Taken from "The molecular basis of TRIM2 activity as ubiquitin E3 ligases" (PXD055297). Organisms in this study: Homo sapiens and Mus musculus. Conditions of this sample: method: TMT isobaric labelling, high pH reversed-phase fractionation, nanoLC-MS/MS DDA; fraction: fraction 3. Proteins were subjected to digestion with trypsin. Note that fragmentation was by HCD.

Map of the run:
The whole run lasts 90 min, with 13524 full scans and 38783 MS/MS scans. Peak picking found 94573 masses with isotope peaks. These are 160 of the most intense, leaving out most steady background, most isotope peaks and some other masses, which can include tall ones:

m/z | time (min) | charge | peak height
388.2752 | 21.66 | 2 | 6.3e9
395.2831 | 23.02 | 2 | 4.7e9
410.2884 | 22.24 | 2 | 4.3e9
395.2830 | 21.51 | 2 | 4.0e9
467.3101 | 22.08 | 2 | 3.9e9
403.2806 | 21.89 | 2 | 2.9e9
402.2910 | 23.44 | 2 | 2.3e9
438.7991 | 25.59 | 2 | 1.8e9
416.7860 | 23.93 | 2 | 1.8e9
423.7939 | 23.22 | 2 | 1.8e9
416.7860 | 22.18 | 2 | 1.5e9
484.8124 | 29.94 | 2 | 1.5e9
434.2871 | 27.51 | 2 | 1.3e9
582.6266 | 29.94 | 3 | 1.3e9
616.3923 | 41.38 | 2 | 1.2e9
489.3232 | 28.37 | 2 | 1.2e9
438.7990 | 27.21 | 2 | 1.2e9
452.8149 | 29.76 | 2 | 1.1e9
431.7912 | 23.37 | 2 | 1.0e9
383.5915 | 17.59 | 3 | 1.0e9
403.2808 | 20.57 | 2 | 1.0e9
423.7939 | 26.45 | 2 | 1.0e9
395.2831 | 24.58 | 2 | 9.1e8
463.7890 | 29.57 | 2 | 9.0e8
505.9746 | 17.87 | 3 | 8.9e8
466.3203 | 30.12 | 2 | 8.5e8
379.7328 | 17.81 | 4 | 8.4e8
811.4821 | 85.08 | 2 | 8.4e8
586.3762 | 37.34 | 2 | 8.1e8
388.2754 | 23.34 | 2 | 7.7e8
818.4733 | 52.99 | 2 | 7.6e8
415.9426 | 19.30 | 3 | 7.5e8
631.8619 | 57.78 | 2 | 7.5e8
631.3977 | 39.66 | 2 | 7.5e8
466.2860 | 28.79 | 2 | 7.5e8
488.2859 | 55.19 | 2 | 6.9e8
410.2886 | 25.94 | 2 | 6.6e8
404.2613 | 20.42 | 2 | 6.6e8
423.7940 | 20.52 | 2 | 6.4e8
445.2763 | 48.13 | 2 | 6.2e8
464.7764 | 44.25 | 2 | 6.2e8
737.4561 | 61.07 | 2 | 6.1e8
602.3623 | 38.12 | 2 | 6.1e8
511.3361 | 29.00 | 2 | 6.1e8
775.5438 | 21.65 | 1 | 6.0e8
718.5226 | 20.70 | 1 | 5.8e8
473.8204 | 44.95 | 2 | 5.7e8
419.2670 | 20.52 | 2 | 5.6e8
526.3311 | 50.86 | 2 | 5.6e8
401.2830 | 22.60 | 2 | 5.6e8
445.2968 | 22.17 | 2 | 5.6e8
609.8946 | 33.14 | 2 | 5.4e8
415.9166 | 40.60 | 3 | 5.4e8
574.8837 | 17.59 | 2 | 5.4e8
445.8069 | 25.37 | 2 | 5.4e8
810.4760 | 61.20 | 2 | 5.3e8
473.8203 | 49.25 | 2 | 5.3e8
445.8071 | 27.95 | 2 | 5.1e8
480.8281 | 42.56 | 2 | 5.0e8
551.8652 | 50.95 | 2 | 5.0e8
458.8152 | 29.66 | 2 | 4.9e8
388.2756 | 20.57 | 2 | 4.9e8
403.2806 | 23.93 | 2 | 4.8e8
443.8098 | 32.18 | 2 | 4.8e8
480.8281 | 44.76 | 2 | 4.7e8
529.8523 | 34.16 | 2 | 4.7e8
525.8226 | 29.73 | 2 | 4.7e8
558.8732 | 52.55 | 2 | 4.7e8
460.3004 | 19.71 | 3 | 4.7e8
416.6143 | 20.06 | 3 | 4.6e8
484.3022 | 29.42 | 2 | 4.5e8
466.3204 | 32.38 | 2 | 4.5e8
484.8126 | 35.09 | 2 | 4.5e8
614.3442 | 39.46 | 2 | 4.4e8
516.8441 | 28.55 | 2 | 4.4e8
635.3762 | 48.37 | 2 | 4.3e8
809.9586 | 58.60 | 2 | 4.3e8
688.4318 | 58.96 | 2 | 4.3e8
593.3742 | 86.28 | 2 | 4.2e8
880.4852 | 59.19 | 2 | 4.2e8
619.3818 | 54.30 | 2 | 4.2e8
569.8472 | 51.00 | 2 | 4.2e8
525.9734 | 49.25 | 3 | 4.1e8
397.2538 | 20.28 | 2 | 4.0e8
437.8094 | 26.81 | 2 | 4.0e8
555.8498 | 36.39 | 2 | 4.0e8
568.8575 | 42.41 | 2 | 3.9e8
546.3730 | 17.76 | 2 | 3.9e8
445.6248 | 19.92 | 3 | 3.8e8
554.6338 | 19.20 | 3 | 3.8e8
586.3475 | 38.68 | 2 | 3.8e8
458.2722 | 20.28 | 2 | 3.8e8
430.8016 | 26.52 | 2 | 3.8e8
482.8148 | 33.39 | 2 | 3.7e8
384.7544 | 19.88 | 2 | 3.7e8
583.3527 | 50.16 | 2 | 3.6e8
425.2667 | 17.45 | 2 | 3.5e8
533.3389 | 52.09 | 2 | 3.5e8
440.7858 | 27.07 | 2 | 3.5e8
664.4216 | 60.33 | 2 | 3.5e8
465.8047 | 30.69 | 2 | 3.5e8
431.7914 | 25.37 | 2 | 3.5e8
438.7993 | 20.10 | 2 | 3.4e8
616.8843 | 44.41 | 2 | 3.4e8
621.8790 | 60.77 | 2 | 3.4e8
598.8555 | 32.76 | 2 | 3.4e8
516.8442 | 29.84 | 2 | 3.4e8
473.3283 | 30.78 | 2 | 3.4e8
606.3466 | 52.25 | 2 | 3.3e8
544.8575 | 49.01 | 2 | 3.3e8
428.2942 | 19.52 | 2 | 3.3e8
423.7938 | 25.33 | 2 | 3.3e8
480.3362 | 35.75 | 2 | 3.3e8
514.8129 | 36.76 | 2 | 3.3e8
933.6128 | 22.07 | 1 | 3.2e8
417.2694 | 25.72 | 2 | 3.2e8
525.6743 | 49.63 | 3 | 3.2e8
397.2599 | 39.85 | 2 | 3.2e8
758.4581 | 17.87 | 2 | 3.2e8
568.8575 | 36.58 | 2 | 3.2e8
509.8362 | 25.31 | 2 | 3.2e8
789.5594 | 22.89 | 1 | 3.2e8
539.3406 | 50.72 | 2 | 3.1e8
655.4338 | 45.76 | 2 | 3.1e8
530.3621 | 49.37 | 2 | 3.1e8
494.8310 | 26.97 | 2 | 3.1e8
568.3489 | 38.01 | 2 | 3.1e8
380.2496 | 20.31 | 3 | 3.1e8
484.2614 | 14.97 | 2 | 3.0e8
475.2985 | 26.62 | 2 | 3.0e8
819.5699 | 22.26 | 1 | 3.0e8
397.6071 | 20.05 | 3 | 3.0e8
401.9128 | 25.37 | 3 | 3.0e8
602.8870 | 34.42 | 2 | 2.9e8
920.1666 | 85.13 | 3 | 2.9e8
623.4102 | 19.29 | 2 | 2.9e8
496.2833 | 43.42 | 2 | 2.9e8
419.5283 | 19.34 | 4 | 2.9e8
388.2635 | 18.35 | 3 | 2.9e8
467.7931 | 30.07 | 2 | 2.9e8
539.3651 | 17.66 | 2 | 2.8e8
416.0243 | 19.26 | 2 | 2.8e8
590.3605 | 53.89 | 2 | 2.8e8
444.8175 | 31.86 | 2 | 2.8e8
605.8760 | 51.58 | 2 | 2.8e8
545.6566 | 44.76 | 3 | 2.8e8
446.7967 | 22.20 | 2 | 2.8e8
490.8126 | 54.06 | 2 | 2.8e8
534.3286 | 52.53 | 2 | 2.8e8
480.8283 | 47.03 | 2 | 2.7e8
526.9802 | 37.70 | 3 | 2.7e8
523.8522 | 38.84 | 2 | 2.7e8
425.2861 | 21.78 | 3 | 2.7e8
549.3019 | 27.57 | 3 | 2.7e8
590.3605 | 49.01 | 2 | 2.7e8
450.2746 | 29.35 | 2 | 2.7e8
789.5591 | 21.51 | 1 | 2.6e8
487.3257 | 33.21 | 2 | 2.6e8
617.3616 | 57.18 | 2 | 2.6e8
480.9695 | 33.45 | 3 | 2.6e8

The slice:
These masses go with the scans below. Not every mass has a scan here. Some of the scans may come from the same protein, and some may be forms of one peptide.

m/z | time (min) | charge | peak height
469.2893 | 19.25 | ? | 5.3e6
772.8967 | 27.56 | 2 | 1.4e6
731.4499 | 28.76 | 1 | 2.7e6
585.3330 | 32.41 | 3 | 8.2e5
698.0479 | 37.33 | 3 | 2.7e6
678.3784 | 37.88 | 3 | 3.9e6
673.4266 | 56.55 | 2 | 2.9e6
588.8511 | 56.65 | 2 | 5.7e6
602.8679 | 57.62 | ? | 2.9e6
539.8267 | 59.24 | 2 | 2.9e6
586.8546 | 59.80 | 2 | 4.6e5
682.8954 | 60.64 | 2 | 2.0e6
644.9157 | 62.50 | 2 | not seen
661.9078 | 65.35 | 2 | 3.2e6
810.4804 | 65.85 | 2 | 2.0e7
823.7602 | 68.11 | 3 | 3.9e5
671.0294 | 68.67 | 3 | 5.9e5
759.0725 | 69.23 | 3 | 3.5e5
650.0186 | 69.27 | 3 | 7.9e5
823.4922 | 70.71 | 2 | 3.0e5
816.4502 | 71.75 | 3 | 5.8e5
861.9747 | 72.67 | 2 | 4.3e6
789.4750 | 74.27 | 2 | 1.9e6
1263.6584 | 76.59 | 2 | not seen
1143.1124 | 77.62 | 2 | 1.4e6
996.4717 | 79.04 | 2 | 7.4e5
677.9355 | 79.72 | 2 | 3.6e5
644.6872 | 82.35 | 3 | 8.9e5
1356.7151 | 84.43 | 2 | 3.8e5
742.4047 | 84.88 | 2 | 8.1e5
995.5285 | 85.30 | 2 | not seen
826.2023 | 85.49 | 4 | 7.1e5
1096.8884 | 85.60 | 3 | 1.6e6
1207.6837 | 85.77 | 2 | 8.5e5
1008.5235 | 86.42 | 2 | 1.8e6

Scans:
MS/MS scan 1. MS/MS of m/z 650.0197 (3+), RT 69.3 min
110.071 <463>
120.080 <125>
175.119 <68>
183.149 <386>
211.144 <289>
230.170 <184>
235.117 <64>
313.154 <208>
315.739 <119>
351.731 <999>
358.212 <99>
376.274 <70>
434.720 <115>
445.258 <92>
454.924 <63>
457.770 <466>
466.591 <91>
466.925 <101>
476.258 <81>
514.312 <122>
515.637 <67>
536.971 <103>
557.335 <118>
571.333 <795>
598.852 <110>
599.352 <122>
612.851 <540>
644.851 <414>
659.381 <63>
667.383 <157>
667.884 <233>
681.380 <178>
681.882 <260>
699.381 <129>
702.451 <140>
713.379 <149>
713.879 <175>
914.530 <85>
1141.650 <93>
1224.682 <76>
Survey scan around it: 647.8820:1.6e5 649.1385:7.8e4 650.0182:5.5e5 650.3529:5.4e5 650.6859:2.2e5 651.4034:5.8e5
Marked peaks:
- y(2), 313.154
- b(2), 702.451
- b(2)²⁺, 351.731
- b(4), 914.530
- b(4)²⁺, 457.770
- b(5)²⁺, 514.312
- b(6), 1141.650
- b(6)²⁺, 571.333
- b(7)²⁺, 644.851
- b(8)²⁺, 713.379
- internal-PL-CO, 183.149
- internal-PL, 211.144
- internal-HP, 235.117
- internal-PLF, 358.212
- Imm-H, 110.071
- Imm-F, 120.080
- tag ion, 230.170
- b(8)²⁺ M+1, 713.879
What it could be:
1. [+229.1629]-K[+229.1629]DPDINM[+15.9949]HPLFF (99%)

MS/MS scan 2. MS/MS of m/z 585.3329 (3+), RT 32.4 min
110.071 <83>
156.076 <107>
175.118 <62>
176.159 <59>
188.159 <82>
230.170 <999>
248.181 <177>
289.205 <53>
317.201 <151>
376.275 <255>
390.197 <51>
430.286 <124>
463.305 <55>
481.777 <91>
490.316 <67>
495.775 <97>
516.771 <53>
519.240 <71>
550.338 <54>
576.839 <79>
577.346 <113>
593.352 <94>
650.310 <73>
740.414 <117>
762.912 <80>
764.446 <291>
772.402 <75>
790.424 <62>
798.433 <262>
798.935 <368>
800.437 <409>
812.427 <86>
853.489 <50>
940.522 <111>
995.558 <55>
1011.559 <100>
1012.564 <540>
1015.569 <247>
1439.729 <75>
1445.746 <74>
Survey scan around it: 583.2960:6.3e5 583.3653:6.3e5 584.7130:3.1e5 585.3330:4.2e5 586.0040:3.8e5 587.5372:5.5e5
Marked peaks:
- y(1), 376.275
- y(5), 764.446
- b(1), 390.197
- b(2), 519.240
- b(4)²⁺, 495.775
- y(3)-NH3, 593.352
- tag ion, 230.170
What it could be:
1. [+229.1629]-C[+57.0215]ENK[+229.1629]PGSFK[+229.1629] (90%)

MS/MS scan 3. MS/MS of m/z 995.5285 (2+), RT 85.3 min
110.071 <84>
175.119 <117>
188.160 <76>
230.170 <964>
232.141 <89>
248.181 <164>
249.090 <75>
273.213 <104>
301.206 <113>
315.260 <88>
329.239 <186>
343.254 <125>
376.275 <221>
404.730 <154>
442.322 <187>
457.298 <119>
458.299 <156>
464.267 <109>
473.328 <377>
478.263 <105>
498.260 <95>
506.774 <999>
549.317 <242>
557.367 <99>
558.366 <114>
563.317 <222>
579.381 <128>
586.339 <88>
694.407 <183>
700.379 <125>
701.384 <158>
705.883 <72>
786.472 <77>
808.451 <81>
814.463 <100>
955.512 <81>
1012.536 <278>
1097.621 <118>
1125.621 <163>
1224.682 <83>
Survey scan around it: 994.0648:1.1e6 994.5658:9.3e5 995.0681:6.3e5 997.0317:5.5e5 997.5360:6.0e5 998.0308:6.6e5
Marked peaks:
- b(1), 329.239
- b(2), 442.322
- b(3), 579.381
- b(4), 694.407
- b(5), 808.451
- b(6), 955.512
- b(7), 1012.536
- b(8), 1125.621
- b(8)²⁺, 563.317
- b(9), 1224.682
- b(11)²⁺, 705.883
- Imm-H, 110.071
- tag ion, 230.170
What it could be:
1. [+229.1629]-VIHDNFGIVEGLM[+15.9949]TTV (99%)

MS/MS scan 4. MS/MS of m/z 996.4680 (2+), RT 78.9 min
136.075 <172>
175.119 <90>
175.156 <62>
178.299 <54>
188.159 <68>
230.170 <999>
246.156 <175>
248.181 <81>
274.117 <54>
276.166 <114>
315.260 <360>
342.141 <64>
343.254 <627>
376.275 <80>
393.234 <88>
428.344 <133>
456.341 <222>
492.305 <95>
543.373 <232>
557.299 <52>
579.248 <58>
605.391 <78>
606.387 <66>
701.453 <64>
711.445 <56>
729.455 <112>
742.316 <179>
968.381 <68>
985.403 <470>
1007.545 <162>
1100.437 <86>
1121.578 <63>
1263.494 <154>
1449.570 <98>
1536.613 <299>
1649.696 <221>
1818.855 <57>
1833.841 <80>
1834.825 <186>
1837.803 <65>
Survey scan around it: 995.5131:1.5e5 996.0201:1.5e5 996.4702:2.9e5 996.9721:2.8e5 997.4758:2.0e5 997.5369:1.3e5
Marked peaks:
- y(1), 175.119
- y(5), 579.248
- y(6), 742.316
- y(8), 985.403
- y(9), 1100.437
- y(10), 1263.494
- y(11), 1449.570
- y(12), 1536.613
- y(13), 1649.696
- b(1), 343.254
- b(2), 456.341
- b(3), 543.373
- b(4), 729.455
- b(6), 1007.545
- b(7), 1121.578
- y(3)-NH3, 342.141
- y(8)-NH3, 968.381
- b(4)-H2O, 711.445
- a(1), 315.260
- a(2), 428.344
- a(4), 701.453
- internal-SW, 274.117
- Imm-Y, 136.075
- tag ion, 230.170
What it could be:
1. [+229.1629]-LISWYDNEYGYSN[-17.0265]R (75%)
2. anything else (25%)

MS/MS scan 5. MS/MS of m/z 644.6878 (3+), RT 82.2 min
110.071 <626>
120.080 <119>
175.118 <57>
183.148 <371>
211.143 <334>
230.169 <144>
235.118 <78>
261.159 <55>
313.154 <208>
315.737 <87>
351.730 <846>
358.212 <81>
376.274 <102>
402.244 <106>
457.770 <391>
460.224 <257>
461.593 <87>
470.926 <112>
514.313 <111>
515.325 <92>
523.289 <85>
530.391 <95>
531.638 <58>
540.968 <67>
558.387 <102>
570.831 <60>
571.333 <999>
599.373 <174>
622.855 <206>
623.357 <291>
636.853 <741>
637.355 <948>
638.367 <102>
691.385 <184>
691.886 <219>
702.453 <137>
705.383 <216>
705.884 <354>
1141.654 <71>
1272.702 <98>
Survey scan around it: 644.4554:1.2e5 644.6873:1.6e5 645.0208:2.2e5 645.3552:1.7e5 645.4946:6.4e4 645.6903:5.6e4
Compared with scan 1, the neutral mass is about 16.00 Da lighter. The peaks in common include scan 1's b(2), b(2)²⁺, b(4)²⁺, b(5)²⁺, b(6), b(6)²⁺ and y(2). Moved by the same mass, divided by the ion's charge: that scan's b(7)²⁺ to 636.853, b(8)²⁺ to 705.383.
Marked peaks:
- y(2), 313.154
- y(4), 523.289
- b(2), 702.453
- b(2)²⁺, 351.730
- b(4)²⁺, 457.770
- b(5)²⁺, 514.313
- b(6), 1141.654
- b(6)²⁺, 571.333
- b(7), 1272.702
- b(7)²⁺, 636.853
- b(8)²⁺, 705.383
- internal-PL-CO, 183.148
- internal-PL, 211.143
- internal-HP, 235.118
- internal-LF, 261.159
- internal-PLF, 358.212
- Imm-H, 110.071
- Imm-F, 120.080
- tag ion, 230.169
- b(7)²⁺ M+1, 637.355
- b(8)²⁺ M+1, 705.884
What it could be:
1. [+229.1629]-K[+229.1629]DPDINMHPLFF (99%)

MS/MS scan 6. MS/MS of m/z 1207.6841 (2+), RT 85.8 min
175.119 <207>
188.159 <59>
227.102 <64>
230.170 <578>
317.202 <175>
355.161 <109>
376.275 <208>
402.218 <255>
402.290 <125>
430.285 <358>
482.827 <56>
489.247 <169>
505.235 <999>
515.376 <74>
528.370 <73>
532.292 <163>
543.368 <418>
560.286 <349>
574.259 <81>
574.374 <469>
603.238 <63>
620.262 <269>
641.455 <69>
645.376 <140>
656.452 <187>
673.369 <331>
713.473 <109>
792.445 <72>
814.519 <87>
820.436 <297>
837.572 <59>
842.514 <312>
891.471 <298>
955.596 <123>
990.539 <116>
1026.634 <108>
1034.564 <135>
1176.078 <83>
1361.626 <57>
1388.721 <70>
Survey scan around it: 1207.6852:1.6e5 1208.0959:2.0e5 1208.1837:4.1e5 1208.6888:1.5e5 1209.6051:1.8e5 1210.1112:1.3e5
Marked peaks:
- y(1), 376.275
- y(3), 574.374
- y(7), 1034.564
- y(10), 1388.721
- b(1), 317.202
- b(2), 430.285
- b(3), 543.368
- b(4), 656.452
- b(5), 713.473
- b(6), 842.514
- b(7), 955.596
- b(8), 1026.634
- a(2), 402.290
- a(3), 515.376
- a(6), 814.519
- internal-PEQ, 355.161
- tag ion, 230.170
What it could be:
1. [+229.1629]-SLLIGELAPEQPSFEPTK[+229.1629] (99%)

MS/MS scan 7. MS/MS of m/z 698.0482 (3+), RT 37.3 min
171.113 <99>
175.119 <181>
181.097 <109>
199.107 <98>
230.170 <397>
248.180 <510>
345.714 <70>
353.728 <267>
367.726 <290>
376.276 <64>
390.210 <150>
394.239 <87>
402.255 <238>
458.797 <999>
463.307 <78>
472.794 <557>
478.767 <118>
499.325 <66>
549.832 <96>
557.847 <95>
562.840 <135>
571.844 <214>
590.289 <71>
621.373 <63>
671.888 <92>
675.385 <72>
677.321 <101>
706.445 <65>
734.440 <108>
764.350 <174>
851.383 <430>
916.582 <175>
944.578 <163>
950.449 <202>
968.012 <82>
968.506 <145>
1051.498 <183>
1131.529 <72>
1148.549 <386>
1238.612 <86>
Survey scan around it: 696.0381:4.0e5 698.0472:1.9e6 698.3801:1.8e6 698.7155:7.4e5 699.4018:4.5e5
Marked peaks: no ion series assigned
What it could be: unassigned

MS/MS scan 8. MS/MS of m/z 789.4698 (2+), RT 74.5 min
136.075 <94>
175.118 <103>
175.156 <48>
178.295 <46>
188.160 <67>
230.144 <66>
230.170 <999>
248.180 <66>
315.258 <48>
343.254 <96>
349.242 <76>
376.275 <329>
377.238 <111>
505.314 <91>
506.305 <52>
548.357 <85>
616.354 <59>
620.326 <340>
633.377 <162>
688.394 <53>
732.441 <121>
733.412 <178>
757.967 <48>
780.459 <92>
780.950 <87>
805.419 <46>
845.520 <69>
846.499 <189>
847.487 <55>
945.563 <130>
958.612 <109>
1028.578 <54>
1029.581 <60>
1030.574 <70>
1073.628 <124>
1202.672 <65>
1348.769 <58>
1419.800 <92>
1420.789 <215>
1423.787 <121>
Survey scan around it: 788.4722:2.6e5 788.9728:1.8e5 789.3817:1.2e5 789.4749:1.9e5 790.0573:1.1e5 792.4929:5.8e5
Marked peaks:
- y(1), 376.275
- y(2), 505.314
- y(3), 633.377
- y(4), 732.441
- y(5), 845.520
- y(6), 958.612
- b(1), 377.238
- b(3), 620.326
- b(4), 733.412
- b(5), 846.499
- b(6), 945.563
- b(7), 1073.628
- b(8), 1202.672
- y(3)-NH3, 616.354
- a(1), 349.242
- precursor-H2O²⁺, 780.459
- precursor-NH3²⁺, 780.950
- tag ion, 230.170
What it could be:
1. [+229.1629]-FQDLLVQEK[+229.1629] (99%)

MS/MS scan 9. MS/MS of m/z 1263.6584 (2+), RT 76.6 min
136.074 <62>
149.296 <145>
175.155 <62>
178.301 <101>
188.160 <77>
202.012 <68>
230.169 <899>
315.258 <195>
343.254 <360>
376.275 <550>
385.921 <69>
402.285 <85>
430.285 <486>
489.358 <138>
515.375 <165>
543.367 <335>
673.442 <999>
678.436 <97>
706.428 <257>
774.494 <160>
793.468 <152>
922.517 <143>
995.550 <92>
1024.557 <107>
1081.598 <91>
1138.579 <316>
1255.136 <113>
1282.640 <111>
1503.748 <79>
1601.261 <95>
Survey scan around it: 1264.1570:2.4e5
Marked peaks:
- y(1), 376.275
- y(2), 489.358
- y(4), 673.442
- y(5), 774.494
- y(8), 1081.598
- y(12), 1503.748
- b(1), 343.254
- b(2), 430.285
- b(3), 543.367
- b(4), 706.428
- b(5), 793.468
- b(6), 922.517
- b(8), 1138.579
- b(10), 1282.640
- a(1), 315.258
- a(2), 402.285
- a(3), 515.375
- a(4), 678.436
- precursor-NH3²⁺, 1255.136
- Imm-Y, 136.074
- tag ion, 230.169
What it could be:
1. [+229.1629]-LSLYSETDSGYGSYTPSLK[+229.1629] (99%)

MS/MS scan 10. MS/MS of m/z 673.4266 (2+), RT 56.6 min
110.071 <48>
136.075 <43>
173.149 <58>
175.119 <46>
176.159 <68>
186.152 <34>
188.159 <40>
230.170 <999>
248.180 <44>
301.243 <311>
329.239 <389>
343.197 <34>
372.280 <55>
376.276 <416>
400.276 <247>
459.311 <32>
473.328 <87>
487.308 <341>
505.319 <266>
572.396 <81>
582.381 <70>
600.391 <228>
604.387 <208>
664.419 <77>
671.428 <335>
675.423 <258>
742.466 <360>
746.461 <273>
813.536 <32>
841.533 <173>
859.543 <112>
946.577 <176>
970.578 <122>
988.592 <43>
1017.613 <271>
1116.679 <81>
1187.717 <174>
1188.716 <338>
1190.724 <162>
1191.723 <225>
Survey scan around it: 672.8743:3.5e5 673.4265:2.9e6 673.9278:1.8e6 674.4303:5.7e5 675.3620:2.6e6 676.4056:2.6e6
Marked peaks:
- y(1), 376.276
- y(2), 505.319
- y(3), 604.387
- y(4), 675.423
- y(5), 746.461
- y(6), 859.543
- y(7), 946.577
- y(8), 1017.613
- b(1), 329.239
- b(2), 400.276
- b(3), 487.308
- b(4), 600.391
- b(5), 671.428
- b(6), 742.466
- b(7), 841.533
- b(8), 970.578
- b(4)-H2O, 582.381
- a(1), 301.243
- a(2), 372.280
- a(3), 459.311
- a(4), 572.396
- a(7), 813.536
- precursor-H2O²⁺, 664.419
- internal-ASLA, 343.197
- tag ion, 230.170
What it could be:
1. [+229.1629]-VASLAAVEK[+229.1629] (99%)

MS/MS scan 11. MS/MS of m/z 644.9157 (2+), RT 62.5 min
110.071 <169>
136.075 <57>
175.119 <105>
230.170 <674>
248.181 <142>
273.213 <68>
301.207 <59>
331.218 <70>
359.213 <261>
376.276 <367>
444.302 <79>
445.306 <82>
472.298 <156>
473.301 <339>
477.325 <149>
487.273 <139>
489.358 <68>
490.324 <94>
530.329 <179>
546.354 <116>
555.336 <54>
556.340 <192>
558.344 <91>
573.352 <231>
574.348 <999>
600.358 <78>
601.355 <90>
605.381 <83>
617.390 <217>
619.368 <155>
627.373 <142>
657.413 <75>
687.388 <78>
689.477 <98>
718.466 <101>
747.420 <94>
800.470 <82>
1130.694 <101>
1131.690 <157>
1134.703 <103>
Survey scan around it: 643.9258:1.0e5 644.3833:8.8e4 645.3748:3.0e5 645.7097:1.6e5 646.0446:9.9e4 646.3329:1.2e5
Marked peaks:
- y(1), 376.276
- y(2), 489.358
- b(1), 359.213
- b(2), 472.298
- b(4), 687.388
- b(5), 800.470
- b(3)-H2O, 555.336
- a(1), 331.218
- a(2), 444.302
- tag ion, 230.170
What it could be:
1. [+229.1629]-ELTNILK[+229.1629] (75%)
2. [+229.1629]-AGEISLLK[+229.1629] (10%)
3. anything else (15%)
The fragments do not clearly separate these candidates.

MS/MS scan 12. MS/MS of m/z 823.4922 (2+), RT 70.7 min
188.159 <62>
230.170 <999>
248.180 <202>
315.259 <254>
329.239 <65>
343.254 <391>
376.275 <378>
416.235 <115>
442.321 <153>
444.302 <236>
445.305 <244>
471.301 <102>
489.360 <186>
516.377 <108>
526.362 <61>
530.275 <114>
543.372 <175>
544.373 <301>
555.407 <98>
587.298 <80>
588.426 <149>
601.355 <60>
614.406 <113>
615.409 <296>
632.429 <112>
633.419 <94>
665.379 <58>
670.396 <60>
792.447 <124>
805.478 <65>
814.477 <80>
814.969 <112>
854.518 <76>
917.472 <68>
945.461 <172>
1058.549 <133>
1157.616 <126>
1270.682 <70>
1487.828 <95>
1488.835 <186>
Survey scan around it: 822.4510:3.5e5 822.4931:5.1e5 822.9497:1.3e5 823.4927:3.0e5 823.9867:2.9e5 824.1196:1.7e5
Marked peaks:
- y(1), 376.275
- y(2), 489.360
- y(3), 588.426
- b(2), 416.235
- b(3), 530.275
- b(4), 587.298
- b(8), 945.461
- b(9), 1058.549
- b(10), 1157.616
- b(11), 1270.682
- a(8), 917.472
- precursor-H2O²⁺, 814.477
- precursor-NH3²⁺, 814.969
- tag ion, 230.170
What it could be:
1. [+229.1629]-GENGPGGFIVLK[+229.1629] (90%)

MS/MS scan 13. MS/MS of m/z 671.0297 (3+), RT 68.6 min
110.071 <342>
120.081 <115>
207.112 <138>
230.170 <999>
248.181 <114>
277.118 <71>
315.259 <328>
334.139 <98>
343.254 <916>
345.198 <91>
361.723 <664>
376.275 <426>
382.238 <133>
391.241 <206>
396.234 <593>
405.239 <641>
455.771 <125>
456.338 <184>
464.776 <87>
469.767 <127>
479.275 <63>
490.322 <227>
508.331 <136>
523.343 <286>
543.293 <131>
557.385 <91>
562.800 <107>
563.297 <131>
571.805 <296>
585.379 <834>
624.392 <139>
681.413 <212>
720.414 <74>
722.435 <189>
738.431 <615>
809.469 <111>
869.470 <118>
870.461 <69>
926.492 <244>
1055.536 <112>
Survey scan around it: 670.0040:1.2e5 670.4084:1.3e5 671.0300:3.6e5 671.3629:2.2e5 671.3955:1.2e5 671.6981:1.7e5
Marked peaks:
- y(1), 376.275
- y(2), 523.343
- y(3), 624.392
- y(4), 681.413
- y(5), 738.431
- y(6), 869.470
- y(7), 926.492
- y(8), 1055.536
- b(1), 343.254
- b(2), 456.338
- b(3), 585.379
- b(4), 722.435
- b(4)²⁺, 361.723
- b(5), 809.469
- b(5)²⁺, 405.239
- b(7)²⁺, 543.293
- b(8)²⁺, 571.805
- b(5)-H2O²⁺, 396.234
- b(6)-H2O²⁺, 469.767
- b(8)-H2O²⁺, 562.800
- a(1), 315.259
- a(3), 557.385
- internal-FE, 277.118
- internal-FEG, 334.139
- Imm-H, 110.071
- Imm-F, 120.081
- tag ion, 230.170
- b(8)-H2O²⁺ M+1, 563.297
What it could be:
1. [+229.1629]-LIEHSFEGMGGTFK[+229.1629] (99%)

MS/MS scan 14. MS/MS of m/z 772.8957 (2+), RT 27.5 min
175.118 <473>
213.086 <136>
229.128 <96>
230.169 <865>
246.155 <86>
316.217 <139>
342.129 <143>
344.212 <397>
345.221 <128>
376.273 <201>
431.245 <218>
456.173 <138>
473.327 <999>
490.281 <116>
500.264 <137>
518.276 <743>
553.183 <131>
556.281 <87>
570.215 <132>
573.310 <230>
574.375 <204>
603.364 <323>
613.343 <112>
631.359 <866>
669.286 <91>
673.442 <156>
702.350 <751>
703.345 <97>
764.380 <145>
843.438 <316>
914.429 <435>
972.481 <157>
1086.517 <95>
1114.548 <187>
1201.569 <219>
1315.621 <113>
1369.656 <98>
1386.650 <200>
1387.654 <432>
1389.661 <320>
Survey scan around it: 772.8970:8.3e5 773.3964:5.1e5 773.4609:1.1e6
Marked peaks:
- y(1), 175.118
- y(2), 246.155
- y(3), 345.221
- y(5), 573.310
- y(6), 702.350
- y(8), 914.429
- y(10), 1114.548
- y(11), 1201.569
- b(1), 344.212
- b(2), 431.245
- b(3), 518.276
- b(4), 631.359
- b(6), 843.438
- b(7), 972.481
- b(8), 1086.517
- y(2)-NH3, 229.128
- y(5)-NH3, 556.281
- b(3)-H2O, 500.264
- b(4)-H2O, 613.343
- a(1), 316.217
- a(3), 490.281
- a(4), 603.364
- precursor-NH3²⁺, 764.380
- internal-PD, 213.086
- internal-PDE, 342.129
- internal-PDEN, 456.173
- internal-PDENN, 570.215
- internal-PDENNV, 669.286
- tag ion, 230.169
What it could be:
1. [+229.1629]-NSSLPDENNVAR (99%)

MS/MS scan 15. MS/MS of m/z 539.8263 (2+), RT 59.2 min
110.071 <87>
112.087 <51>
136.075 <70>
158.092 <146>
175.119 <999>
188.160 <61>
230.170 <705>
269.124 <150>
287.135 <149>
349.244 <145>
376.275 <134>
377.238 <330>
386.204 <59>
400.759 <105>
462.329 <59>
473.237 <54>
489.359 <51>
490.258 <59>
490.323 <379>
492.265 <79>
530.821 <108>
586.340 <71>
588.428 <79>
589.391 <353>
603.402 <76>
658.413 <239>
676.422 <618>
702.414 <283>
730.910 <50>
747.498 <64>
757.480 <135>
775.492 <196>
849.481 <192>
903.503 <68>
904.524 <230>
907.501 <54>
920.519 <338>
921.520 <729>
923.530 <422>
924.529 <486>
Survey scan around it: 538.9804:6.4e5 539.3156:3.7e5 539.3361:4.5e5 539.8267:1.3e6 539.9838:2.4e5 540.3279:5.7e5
Marked peaks:
- y(1), 175.119
- y(4), 490.258
- y(6), 702.414
- b(1), 377.238
- b(2), 490.323
- b(3), 589.391
- b(4), 676.422
- b(5), 775.492
- y(1)-NH3, 158.092
- y(2)-NH3, 287.135
- y(3)-NH3, 386.204
- y(4)-NH3, 473.237
- b(4)-H2O, 658.413
- b(5)-H2O, 757.480
- a(1), 349.244
- a(2), 462.329
- a(5), 747.498
- precursor-H2O²⁺, 530.821
- Imm-R-NH3, 112.087
- tag ion, 230.170
What it could be:
1. [+229.1629]-FLVSVER (99%)

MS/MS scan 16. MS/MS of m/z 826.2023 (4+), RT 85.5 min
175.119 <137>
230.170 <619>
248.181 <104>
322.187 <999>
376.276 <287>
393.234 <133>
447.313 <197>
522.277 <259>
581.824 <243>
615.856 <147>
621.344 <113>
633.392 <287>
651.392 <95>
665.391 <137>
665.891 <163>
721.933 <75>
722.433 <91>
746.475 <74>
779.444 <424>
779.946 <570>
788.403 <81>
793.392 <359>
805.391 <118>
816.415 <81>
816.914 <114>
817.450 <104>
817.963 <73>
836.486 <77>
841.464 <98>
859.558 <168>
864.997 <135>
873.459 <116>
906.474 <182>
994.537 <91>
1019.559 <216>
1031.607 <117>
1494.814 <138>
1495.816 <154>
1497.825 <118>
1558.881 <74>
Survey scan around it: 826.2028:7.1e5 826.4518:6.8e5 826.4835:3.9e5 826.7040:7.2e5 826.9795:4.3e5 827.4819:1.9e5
Marked peaks:
- y(1), 175.119
- y(2), 322.187
- y(7), 805.391
- y(8)²⁺, 581.824
- y(13)²⁺, 816.415
- b(9)²⁺, 615.856
- b(10)²⁺, 665.391
- b(11)²⁺, 721.933
- b(12)²⁺, 779.444
- tag ion, 230.170
- b(10)²⁺ M+1, 665.891
- b(11)²⁺ M+1, 722.433
- b(12)²⁺ M+1, 779.946
- y(13)²⁺ M+1, 816.914
What it could be:
1. [+229.1629]-LFRPEGLTSVIDLGPEADK[+229.1629]PEAADFR (90%)

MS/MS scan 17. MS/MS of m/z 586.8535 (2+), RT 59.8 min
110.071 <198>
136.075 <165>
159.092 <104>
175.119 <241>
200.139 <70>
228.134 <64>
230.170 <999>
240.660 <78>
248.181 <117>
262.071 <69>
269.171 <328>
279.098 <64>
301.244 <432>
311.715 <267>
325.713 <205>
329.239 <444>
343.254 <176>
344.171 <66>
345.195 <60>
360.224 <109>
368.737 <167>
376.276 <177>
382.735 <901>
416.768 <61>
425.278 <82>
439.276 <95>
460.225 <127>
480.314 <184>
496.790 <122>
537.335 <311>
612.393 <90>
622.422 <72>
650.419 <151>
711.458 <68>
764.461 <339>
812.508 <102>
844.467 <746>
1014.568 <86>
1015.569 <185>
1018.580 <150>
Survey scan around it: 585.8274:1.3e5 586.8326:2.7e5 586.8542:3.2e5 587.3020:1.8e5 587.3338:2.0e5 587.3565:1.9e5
Marked peaks:
- y(1), 175.119
- y(7), 844.467
- b(1), 329.239
- b(4), 612.393
- b(5), 711.458
- b(6), 812.508
- y(2)-NH3, 344.171
- a(1), 301.244
- Imm-W, 159.092
- tag ion, 230.170
What it could be:
1. [+229.1629]-VPVSVTWR (98%)

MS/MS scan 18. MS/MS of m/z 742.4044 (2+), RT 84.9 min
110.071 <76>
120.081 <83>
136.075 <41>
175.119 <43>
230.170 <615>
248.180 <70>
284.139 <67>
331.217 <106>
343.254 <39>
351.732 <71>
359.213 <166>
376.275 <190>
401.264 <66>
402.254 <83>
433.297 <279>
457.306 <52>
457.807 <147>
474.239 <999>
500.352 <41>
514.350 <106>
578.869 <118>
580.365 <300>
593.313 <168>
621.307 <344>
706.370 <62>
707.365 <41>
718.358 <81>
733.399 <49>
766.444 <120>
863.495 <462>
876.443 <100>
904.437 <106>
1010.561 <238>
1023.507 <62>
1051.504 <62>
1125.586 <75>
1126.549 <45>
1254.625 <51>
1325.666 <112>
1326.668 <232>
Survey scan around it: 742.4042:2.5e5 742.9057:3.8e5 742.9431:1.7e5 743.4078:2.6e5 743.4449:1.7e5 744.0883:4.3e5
Marked peaks:
- y(1), 376.275
- y(2), 433.297
- y(3), 580.365
- y(4), 766.444
- y(5), 863.495
- y(6), 1010.561
- y(7), 1125.586
- b(1), 359.213
- b(2), 474.239
- b(3), 621.307
- b(4), 718.358
- b(5), 904.437
- b(6), 1051.504
- a(1), 331.217
- a(3), 593.313
- a(5), 876.443
- a(6), 1023.507
- precursor-H2O²⁺, 733.399
- internal-PW, 284.139
- Imm-F, 120.081
- tag ion, 230.170
What it could be:
1. [+229.1629]-EDFPWFGK[+229.1629] (99%)

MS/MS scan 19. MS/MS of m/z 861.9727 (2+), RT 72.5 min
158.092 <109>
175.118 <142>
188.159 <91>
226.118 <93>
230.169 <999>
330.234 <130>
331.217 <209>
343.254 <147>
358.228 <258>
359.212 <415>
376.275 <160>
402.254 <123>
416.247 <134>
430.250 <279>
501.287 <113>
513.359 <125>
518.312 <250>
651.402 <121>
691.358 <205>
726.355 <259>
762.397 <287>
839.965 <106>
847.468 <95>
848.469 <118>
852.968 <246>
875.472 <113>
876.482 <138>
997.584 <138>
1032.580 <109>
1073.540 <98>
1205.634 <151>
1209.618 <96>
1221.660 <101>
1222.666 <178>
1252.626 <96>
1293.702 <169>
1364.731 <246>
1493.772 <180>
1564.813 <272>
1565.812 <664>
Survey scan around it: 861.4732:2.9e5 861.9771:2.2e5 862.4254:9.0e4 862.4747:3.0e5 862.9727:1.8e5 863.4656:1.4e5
Marked peaks:
- y(1), 175.118
- y(5), 726.355
- y(11), 1252.626
- b(1), 358.228
- b(8), 997.584
- y(1)-NH3, 158.092
- a(1), 330.234
- precursor-H2O²⁺, 852.968
- tag ion, 230.169
What it could be:
1. [+229.1629]-QLAGLVADYYQPR (90%)

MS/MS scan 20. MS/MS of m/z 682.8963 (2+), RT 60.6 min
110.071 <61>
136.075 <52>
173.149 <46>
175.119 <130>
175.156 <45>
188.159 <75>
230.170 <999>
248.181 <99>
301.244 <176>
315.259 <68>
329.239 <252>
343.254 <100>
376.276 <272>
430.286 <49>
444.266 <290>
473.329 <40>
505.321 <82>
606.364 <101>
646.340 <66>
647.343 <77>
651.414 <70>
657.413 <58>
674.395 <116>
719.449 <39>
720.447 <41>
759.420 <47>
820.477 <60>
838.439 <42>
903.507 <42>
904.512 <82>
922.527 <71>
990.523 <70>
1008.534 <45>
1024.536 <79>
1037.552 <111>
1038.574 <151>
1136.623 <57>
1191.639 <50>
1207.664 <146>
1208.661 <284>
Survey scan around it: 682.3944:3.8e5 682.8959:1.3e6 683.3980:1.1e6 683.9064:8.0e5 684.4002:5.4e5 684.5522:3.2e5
Marked peaks: no ion series assigned
What it could be: not identified

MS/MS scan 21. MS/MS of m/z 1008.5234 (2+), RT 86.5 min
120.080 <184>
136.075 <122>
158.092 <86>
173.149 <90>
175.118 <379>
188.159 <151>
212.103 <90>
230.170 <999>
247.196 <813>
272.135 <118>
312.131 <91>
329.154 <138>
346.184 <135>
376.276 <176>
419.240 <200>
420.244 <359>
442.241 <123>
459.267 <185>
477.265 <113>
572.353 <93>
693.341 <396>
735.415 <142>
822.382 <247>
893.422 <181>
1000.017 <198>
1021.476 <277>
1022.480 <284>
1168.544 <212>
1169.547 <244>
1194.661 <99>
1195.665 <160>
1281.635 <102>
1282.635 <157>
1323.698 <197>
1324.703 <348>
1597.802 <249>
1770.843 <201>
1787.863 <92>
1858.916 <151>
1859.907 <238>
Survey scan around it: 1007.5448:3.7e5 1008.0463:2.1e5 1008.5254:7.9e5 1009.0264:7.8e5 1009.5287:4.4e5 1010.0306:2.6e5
Marked peaks:
- y(1), 175.118
- y(3), 346.184
- y(4), 459.267
- y(5), 572.353
- y(6), 735.415
- y(10), 1194.661
- y(11), 1323.698
- b(1), 420.244
- b(2), 477.265
- b(4), 693.341
- b(5), 822.382
- b(6), 893.422
- b(7), 1021.476
- b(8), 1168.544
- b(9), 1281.635
- y(1)-NH3, 158.092
- y(2)-NH3, 272.135
- y(3)-NH3, 329.154
- y(4)-NH3, 442.241
- precursor-NH3²⁺, 1000.017
- Imm-F, 120.080
- Imm-Y, 136.075
- tag ion, 230.170
- b(7) M+1, 1022.480
- b(8) M+1, 1169.547
- b(9) M+1, 1282.635
What it could be:
1. [+229.1629]-W[+3.9949]GTDEAQFIYILGNR (90%)

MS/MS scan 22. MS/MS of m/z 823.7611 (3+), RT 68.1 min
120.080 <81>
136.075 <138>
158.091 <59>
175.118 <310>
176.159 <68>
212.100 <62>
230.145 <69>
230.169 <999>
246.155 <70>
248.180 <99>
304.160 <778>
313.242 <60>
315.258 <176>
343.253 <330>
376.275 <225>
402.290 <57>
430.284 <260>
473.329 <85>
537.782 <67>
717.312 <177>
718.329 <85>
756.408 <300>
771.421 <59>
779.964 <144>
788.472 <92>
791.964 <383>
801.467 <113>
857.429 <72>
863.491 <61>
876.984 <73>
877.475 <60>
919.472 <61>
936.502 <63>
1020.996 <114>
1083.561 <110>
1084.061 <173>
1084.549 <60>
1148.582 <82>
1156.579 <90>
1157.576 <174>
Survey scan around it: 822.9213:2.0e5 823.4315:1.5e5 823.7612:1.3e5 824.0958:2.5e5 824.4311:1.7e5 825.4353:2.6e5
Marked peaks:
- y(1), 175.118
- y(2), 304.160
- y(6), 717.312
- y(7)²⁺, 537.782
- y(12)²⁺, 857.429
- b(1), 343.253
- b(2), 430.284
- b(5), 756.408
- b(6), 919.472
- b(11)²⁺, 876.984
- b(15)²⁺, 1083.561
- y(1)-NH3, 158.091
- a(1), 315.258
- a(2), 402.290
- internal-PN, 212.100
- Imm-F, 120.080
- Imm-Y, 136.075
- tag ion, 230.169
- b(15)²⁺ M+1, 1084.061
What it could be:
1. [+229.1629]-LSPNDYFSLEK[+229.1629]PSNDER (95%)

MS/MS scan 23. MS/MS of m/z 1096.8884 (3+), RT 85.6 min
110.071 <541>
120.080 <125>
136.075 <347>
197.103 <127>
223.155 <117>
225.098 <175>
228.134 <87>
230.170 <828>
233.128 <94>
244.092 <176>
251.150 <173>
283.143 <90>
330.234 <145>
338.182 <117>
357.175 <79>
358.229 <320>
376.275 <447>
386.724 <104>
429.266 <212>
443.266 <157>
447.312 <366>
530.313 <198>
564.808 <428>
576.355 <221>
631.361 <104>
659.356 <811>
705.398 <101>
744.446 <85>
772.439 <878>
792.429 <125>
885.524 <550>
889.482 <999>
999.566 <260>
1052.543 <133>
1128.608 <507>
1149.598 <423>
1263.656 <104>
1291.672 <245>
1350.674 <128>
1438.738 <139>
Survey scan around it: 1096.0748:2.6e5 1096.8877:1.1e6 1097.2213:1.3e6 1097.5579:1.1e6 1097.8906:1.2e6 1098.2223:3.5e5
Marked peaks:
- y(1), 376.275
- y(2), 447.312
- y(3), 576.355
- y(4), 705.398
- y(5), 792.429
- y(6), 889.482
- y(7), 1052.543
- y(8), 1149.598
- y(10), 1350.674
- b(1), 358.229
- b(2), 429.266
- b(3), 530.313
- b(4), 659.356
- b(5), 772.439
- b(6), 885.524
- b(7), 999.566
- b(8), 1128.608
- b(9), 1291.672
- b(10), 1438.738
- a(1), 330.234
- a(4), 631.361
- a(5), 744.446
- internal-SH-CO, 197.103
- internal-HL-CO, 223.155
- internal-SH, 225.098
- internal-LN, 228.134
- internal-NE, 244.092
- internal-HL, 251.150
- internal-SHL, 338.182
- internal-LNE, 357.175
- Imm-H, 110.071
- Imm-F, 120.080
- Imm-Y, 136.075
- tag ion, 230.170
What it could be:
1. [+229.1629]-QATEILNEYFYSHLSNPYPSEEAK[+229.1629] (99%)

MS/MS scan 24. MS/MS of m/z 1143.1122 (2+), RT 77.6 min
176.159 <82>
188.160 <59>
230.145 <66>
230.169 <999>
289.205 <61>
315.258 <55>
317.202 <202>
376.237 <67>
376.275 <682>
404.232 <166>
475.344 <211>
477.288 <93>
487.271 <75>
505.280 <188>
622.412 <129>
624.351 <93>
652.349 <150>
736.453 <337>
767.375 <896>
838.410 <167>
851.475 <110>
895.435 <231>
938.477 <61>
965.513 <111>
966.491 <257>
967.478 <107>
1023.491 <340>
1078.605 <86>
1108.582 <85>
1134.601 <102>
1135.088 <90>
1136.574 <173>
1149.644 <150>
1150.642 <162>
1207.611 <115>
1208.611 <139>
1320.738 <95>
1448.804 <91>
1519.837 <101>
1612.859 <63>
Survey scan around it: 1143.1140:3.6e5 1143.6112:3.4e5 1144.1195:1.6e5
Marked peaks:
- y(1), 376.275
- y(2), 475.344
- y(3), 622.412
- y(4), 736.453
- y(5), 851.475
- y(6), 965.513
- y(7), 1078.605
- y(8), 1149.644
- b(1), 317.202
- b(2), 404.232
- b(3), 505.280
- b(4), 652.349
- b(5), 767.375
- b(6), 838.410
- b(7), 895.435
- b(9), 1023.491
- b(10), 1136.574
- b(11), 1207.611
- b(3)-H2O, 487.271
- a(1), 289.205
- a(2), 376.237
- a(3), 477.288
- a(4), 624.351
- a(10), 1108.582
- precursor-NH3²⁺, 1134.601
- tag ion, 230.169
- y(8) M+1, 1150.642
- b(11) M+1, 1208.611
What it could be:
1. [+229.1629]-SSTFDAGAGIALNDNFVK[+229.1629] (99%)

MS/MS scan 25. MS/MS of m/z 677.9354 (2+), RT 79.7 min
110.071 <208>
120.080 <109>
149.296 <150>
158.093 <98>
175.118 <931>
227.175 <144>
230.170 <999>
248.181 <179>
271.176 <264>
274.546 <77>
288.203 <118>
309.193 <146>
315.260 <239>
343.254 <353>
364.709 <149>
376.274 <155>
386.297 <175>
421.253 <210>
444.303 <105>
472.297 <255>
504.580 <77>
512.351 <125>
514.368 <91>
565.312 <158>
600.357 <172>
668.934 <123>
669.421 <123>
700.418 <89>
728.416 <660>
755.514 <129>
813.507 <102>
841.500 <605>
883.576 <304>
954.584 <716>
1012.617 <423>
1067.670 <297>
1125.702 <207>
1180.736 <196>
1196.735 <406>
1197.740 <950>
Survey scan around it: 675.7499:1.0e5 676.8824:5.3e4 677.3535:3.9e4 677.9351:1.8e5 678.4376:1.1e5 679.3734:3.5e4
Marked peaks:
- y(1), 175.118
- y(2), 288.203
- y(4), 514.368
- y(6), 755.514
- y(7), 883.576
- y(8), 1012.617
- b(1), 343.254
- b(2), 472.297
- b(3), 600.357
- b(4), 728.416
- b(5), 841.500
- b(6), 954.584
- b(7), 1067.670
- y(1)-NH3, 158.093
- y(2)-NH3, 271.176
- a(1), 315.260
- a(2), 444.303
- a(4), 700.418
- a(5), 813.507
- precursor-H2O²⁺, 668.934
- precursor-NH3²⁺, 669.421
- internal-LL, 227.175
- tag ion, 230.170
What it could be:
1. [+229.1629]-LEQQLLILR (99%)

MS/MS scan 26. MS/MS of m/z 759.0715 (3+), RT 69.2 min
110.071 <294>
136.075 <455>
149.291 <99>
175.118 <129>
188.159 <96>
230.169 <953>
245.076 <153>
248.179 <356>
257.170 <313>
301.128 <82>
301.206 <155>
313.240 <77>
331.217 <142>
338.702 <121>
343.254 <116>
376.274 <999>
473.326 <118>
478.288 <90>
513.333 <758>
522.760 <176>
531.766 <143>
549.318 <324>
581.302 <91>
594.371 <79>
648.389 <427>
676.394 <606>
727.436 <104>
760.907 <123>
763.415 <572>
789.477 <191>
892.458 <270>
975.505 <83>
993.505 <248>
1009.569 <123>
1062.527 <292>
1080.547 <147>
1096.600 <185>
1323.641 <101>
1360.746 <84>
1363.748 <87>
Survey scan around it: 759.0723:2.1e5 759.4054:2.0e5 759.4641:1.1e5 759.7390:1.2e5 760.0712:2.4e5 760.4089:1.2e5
Marked peaks:
- y(1), 376.274
- y(2), 513.333
- y(2)²⁺, 257.170
- y(3), 676.394
- y(3)²⁺, 338.702
- y(4), 789.477
- y(6), 1009.569
- y(7), 1096.600
- b(1), 331.217
- b(2), 478.288
- b(3), 549.318
- b(4), 648.389
- b(5), 763.415
- b(6), 892.458
- b(7), 993.505
- b(8), 1080.547
- b(11), 1323.641
- b(7)-H2O, 975.505
- b(8)-H2O, 1062.527
- internal-DE, 245.076
- internal-YH, 301.128
- Imm-H, 110.071
- Imm-Y, 136.075
- tag ion, 230.169
What it could be:
1. [+229.1629]-TFAVDETSVSGYIYHK[+229.1629] (99%)

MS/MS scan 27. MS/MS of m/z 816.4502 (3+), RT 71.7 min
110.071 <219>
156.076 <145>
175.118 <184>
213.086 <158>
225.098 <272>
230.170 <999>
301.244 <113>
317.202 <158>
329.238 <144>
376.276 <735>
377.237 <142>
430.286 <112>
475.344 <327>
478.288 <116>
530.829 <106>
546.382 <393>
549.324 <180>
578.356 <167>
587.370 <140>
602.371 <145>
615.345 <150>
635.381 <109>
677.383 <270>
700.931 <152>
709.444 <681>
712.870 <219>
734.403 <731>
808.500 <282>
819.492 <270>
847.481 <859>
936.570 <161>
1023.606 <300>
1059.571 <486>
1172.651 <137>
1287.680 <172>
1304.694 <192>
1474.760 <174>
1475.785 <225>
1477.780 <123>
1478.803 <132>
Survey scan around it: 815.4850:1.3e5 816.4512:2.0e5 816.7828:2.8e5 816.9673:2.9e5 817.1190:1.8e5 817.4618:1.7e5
Marked peaks:
- y(1), 376.276
- y(2), 475.344
- y(3), 546.382
- y(4), 709.444
- y(6), 936.570
- y(7), 1023.606
- b(1), 377.237
- b(2), 478.288
- b(3), 549.324
- b(4), 677.383
- b(5), 734.403
- b(6), 847.481
- b(8), 1059.571
- b(9), 1172.651
- b(10), 1287.680
- b(11)²⁺, 712.870
- a(6), 819.492
- internal-PD, 213.086
- internal-HS, 225.098
- Imm-H, 110.071
- tag ion, 230.170
What it could be:
1. [+229.1629]-FTAQGLPDLN[+0.9840]HSQVYAVK[+229.1629] (98%)

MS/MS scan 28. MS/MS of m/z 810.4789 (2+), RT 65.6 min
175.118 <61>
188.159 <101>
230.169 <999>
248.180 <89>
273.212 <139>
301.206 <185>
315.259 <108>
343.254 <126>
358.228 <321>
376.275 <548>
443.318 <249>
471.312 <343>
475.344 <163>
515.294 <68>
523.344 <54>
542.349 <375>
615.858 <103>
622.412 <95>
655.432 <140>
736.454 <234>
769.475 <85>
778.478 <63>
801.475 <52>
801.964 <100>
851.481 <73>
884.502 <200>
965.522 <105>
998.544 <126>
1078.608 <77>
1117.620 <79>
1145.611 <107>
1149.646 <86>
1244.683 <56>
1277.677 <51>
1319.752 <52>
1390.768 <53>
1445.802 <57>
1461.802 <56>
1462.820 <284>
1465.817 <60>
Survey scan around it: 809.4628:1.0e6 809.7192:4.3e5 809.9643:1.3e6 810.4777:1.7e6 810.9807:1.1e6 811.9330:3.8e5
Compared with scan 24, this peptide measures about 665.27 Da lighter. Recurring here: that scan's y(1), y(2), y(3), y(4), y(5), y(6), y(7) and y(8). Shifted by that mass: that scan's b(9) to 358.228 (b(2) here), b(10) to 471.312 (b(3) here), b(11) to 542.349 (b(4) here).
Marked peaks:
- y(1), 376.275
- y(2), 475.344
- y(3), 622.412
- y(4), 736.454
- y(5), 851.481
- y(6), 965.522
- y(7), 1078.608
- y(8), 1149.646
- y(10), 1319.752
- b(1), 301.206
- b(2), 358.228
- b(3), 471.312
- b(4), 542.349
- b(5), 655.432
- b(6), 769.475
- b(7), 884.502
- b(8), 998.544
- b(9), 1145.611
- b(10), 1244.683
- a(1), 273.212
- a(3), 443.318
- a(9), 1117.620
- precursor-H2O²⁺, 801.475
- precursor-NH3²⁺, 801.964
- tag ion, 230.169
What it could be:
1. [+229.1629]-AGIALNDNFVK[+229.1629] (99%)

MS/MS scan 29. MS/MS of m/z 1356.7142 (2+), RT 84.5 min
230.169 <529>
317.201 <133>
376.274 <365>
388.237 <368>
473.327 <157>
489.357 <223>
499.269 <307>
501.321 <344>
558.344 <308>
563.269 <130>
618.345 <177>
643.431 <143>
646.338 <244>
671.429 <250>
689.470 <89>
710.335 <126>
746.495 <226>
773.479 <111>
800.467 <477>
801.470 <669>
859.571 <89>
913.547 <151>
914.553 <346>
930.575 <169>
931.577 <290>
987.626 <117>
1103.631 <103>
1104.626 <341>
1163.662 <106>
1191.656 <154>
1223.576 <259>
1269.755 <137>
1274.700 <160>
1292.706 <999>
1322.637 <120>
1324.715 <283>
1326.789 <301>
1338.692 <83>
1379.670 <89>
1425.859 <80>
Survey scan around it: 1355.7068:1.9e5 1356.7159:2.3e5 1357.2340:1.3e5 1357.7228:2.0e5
Marked peaks:
- y(1), 376.274
- y(2), 489.357
- y(4), 689.470
- y(5), 746.495
- y(6), 859.571
- y(7), 987.626
- y(10), 1269.755
- y(11), 1326.789
- y(12), 1425.859
- b(3), 563.269
- b(4), 710.335
- b(3)-CH4SO, 499.269
- b(4)-CH4SO, 646.338
- b(9)-CH4SO, 1223.576
- b(10)-CH4SO, 1322.637
- b(11)-CH4SO, 1379.670
- precursor-CH4SO²⁺, 1324.715
- tag ion, 230.169
What it could be:
1. [+229.1629]-GM[+15.9949]EFPSTYEVGPGQQLGSILK[+229.1629] (99%)

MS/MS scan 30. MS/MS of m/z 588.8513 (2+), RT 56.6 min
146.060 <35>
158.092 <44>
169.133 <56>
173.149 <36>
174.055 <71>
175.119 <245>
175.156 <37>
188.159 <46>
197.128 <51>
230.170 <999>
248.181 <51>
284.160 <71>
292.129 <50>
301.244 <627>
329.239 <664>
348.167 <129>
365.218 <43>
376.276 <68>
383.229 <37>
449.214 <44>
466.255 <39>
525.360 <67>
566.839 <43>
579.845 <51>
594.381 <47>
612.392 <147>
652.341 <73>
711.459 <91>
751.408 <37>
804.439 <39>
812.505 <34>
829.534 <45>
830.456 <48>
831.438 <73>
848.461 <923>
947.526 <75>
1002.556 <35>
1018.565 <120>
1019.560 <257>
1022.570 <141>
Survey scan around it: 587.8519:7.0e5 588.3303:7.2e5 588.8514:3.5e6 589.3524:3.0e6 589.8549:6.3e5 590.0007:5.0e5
Compared with scan 17, the neutral mass is about 4.00 Da heavier. Shared peaks include scan 17's b(1), b(4), b(5), b(6) and y(1). Shifted by that mass: that scan's y(7) to 848.461.
Marked peaks:
- y(1), 175.119
- y(5), 652.341
- y(6), 751.408
- y(7), 848.461
- b(1), 329.239
- b(3), 525.360
- b(4), 612.392
- b(5), 711.459
- b(6), 812.505
- y(1)-NH3, 158.092
- y(2)-NH3, 348.167
- y(3)-NH3, 449.214
- y(7)-H2O, 830.456
- y(7)-NH3, 831.438
- b(4)-H2O, 594.381
- a(1), 301.244
- precursor-H2O²⁺, 579.845
- internal-PV-CO, 169.133
- internal-PV, 197.128
- internal-PVS, 284.160
- internal-TW[+3.9949], 292.129
- internal-PVSV, 383.229
- tag ion, 230.170
What it could be:
1. [+229.1629]-VPVSVTW[+3.9949]R (90%)

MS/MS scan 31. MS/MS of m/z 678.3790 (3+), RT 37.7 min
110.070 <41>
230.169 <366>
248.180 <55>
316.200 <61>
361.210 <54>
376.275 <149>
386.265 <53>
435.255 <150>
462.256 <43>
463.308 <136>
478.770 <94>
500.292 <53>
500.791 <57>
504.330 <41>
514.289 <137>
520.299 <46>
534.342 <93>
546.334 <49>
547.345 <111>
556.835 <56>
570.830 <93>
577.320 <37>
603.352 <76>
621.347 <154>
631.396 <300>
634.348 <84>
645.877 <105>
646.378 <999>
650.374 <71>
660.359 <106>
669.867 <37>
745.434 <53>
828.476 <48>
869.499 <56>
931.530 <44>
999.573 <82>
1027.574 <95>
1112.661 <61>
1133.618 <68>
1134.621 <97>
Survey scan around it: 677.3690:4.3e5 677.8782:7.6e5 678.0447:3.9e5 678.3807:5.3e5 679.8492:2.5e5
Marked peaks: no ion series assigned
What it could be: not identified

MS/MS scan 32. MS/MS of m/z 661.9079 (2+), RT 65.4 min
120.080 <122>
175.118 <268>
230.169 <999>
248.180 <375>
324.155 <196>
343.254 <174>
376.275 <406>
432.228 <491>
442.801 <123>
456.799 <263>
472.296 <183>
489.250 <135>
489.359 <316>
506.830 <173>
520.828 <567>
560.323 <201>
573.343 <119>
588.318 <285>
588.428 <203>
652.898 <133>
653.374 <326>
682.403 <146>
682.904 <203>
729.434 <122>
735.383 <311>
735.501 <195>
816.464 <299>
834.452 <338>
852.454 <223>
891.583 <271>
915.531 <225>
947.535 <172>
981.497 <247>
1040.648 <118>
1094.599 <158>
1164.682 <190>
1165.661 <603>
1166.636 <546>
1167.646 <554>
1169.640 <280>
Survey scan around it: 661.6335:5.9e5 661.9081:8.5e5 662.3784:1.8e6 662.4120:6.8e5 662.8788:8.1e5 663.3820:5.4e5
Marked peaks:
- y(1), 376.275
- y(2), 489.359
- y(3), 588.428
- y(4), 735.501
- y(6), 891.583
- b(2), 432.228
- b(3), 489.250
- b(4), 588.318
- b(5), 735.383
- b(6), 834.452
- b(7), 947.535
- a(4), 560.323
- precursor-H2O²⁺, 652.898
- Imm-F, 120.080
- tag ion, 230.169
What it could be:
1. [+229.1629]-SDGVFVLK[+229.1629] (99%)

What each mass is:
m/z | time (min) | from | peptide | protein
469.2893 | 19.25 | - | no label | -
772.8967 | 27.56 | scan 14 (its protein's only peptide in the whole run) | [+229.1629]-NSSLPDENNVAR | Evi5l (rests on one peptide)
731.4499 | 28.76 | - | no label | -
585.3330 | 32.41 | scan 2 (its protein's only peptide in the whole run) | [+229.1629]-C[+57.0215]ENK[+229.1629]PGSFK[+229.1629] | Ltbp3 (rests on one peptide)
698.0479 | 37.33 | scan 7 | no label | -
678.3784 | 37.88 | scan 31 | no label | -
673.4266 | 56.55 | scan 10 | [+229.1629]-VASLAAVEK[+229.1629] | Mcat
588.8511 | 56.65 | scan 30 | [+229.1629]-VPVSVTW[+3.9949]R | Igsf3
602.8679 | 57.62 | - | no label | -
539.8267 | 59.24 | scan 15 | [+229.1629]-FLVSVER | Naglu
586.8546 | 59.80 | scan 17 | [+229.1629]-VPVSVTWR | Igsf3
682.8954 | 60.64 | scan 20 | no label | -
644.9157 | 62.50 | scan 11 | [+229.1629]-ELTNILK[+229.1629] (uncertain) | -
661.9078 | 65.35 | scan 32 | [+229.1629]-SDGVFVLK[+229.1629] | Igsf3
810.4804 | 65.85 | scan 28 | [+229.1629]-AGIALNDNFVK[+229.1629] | Gapdh (or a close relative)
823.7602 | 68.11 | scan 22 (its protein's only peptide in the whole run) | [+229.1629]-LSPNDYFSLEK[+229.1629]PSNDER | Pcdha4 (rests on one peptide)
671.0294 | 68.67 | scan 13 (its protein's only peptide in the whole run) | [+229.1629]-LIEHSFEGMGGTFK[+229.1629] | Znf521 (or a close relative) (rests on one peptide)
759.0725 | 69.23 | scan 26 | [+229.1629]-TFAVDETSVSGYIYHK[+229.1629] | Upf1
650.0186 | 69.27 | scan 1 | [+229.1629]-K[+229.1629]DPDINM[+15.9949]HPLFF | Fads1
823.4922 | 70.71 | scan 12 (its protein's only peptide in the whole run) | [+229.1629]-GENGPGGFIVLK[+229.1629] | Stard3 (rests on one peptide)
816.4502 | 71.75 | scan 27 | [+229.1629]-FTAQGLPDLN[+0.9840]HSQVYAVK[+229.1629] | Upf1
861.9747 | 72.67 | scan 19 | [+229.1629]-QLAGLVADYYQPR | Naglu
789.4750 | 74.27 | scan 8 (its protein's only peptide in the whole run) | [+229.1629]-FQDLLVQEK[+229.1629] | Chek2 (rests on one peptide)
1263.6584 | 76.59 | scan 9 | [+229.1629]-LSLYSETDSGYGSYTPSLK[+229.1629] | Trim67
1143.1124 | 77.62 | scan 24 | [+229.1629]-SSTFDAGAGIALNDNFVK[+229.1629] | Gapdh
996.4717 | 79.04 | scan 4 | [+229.1629]-LISWYDNEYGYSN[-17.0265]R (uncertain) | Gapdh, if the peptide is right
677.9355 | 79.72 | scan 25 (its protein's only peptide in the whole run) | [+229.1629]-LEQQLLILR | Hdac5 (rests on one peptide)
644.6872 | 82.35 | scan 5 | [+229.1629]-K[+229.1629]DPDINMHPLFF | Fads1
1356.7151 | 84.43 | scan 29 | [+229.1629]-GM[+15.9949]EFPSTYEVGPGQQLGSILK[+229.1629] | Mcat
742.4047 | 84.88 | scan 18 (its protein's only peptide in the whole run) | [+229.1629]-EDFPWFGK[+229.1629] | Recql (rests on one peptide)
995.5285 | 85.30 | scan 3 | [+229.1629]-VIHDNFGIVEGLM[+15.9949]TTV | Gapdh
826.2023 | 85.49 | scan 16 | [+229.1629]-LFRPEGLTSVIDLGPEADK[+229.1629]PEAADFR | Nol6
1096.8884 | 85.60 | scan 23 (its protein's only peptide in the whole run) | [+229.1629]-QATEILNEYFYSHLSNPYPSEEAK[+229.1629] | Pbx1 (or a close relative) (rests on one peptide)
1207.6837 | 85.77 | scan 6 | [+229.1629]-SLLIGELAPEQPSFEPTK[+229.1629] | Fads1
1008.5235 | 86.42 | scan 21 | [+229.1629]-W[+3.9949]GTDEAQFIYILGNR | Anxa6

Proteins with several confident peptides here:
- Scans 1, 5 and 6: 2 peptides of Acyl-CoA (8-3)-desaturase (Fads1, Q920L1). These scans cover residues 90-107 and 231-242 of its 447 residues.
- Scans 3, 24 and 28: 3 peptides of Glyceraldehyde-3-phosphate dehydrogenase (Gapdh, P16858). These scans cover residues 161-176 and 290-307 of its 333 residues. 1 of the peptides could also come from a close relative. Scan 4 may belong here too.
- Scans 10 and 29: 2 peptides of Malonyl-CoA-acyl carrier protein transacylase, mitochondrial (Mcat, Q8R3F5). These scans cover residues 124-132 and 337-357 of its 381 residues.
- Scans 15 and 19: 2 peptides of Alpha-N-acetylglucosaminidase (Naglu, O88325). These scans cover residues 46-52 and 660-672 of its 739 residues.
- Scans 17, 30 and 32: 2 peptides of Immunoglobulin superfamily member 3 (Igsf3, Q6ZQA6). These scans cover residues 355-362 and 576-583 of its 1194 residues.
- Scans 26 and 27: 2 peptides of Regulator of nonsense transcripts 1 (Upf1, Q9EPU0). These scans cover residues 435-450 and 469-486 of its 1124 residues.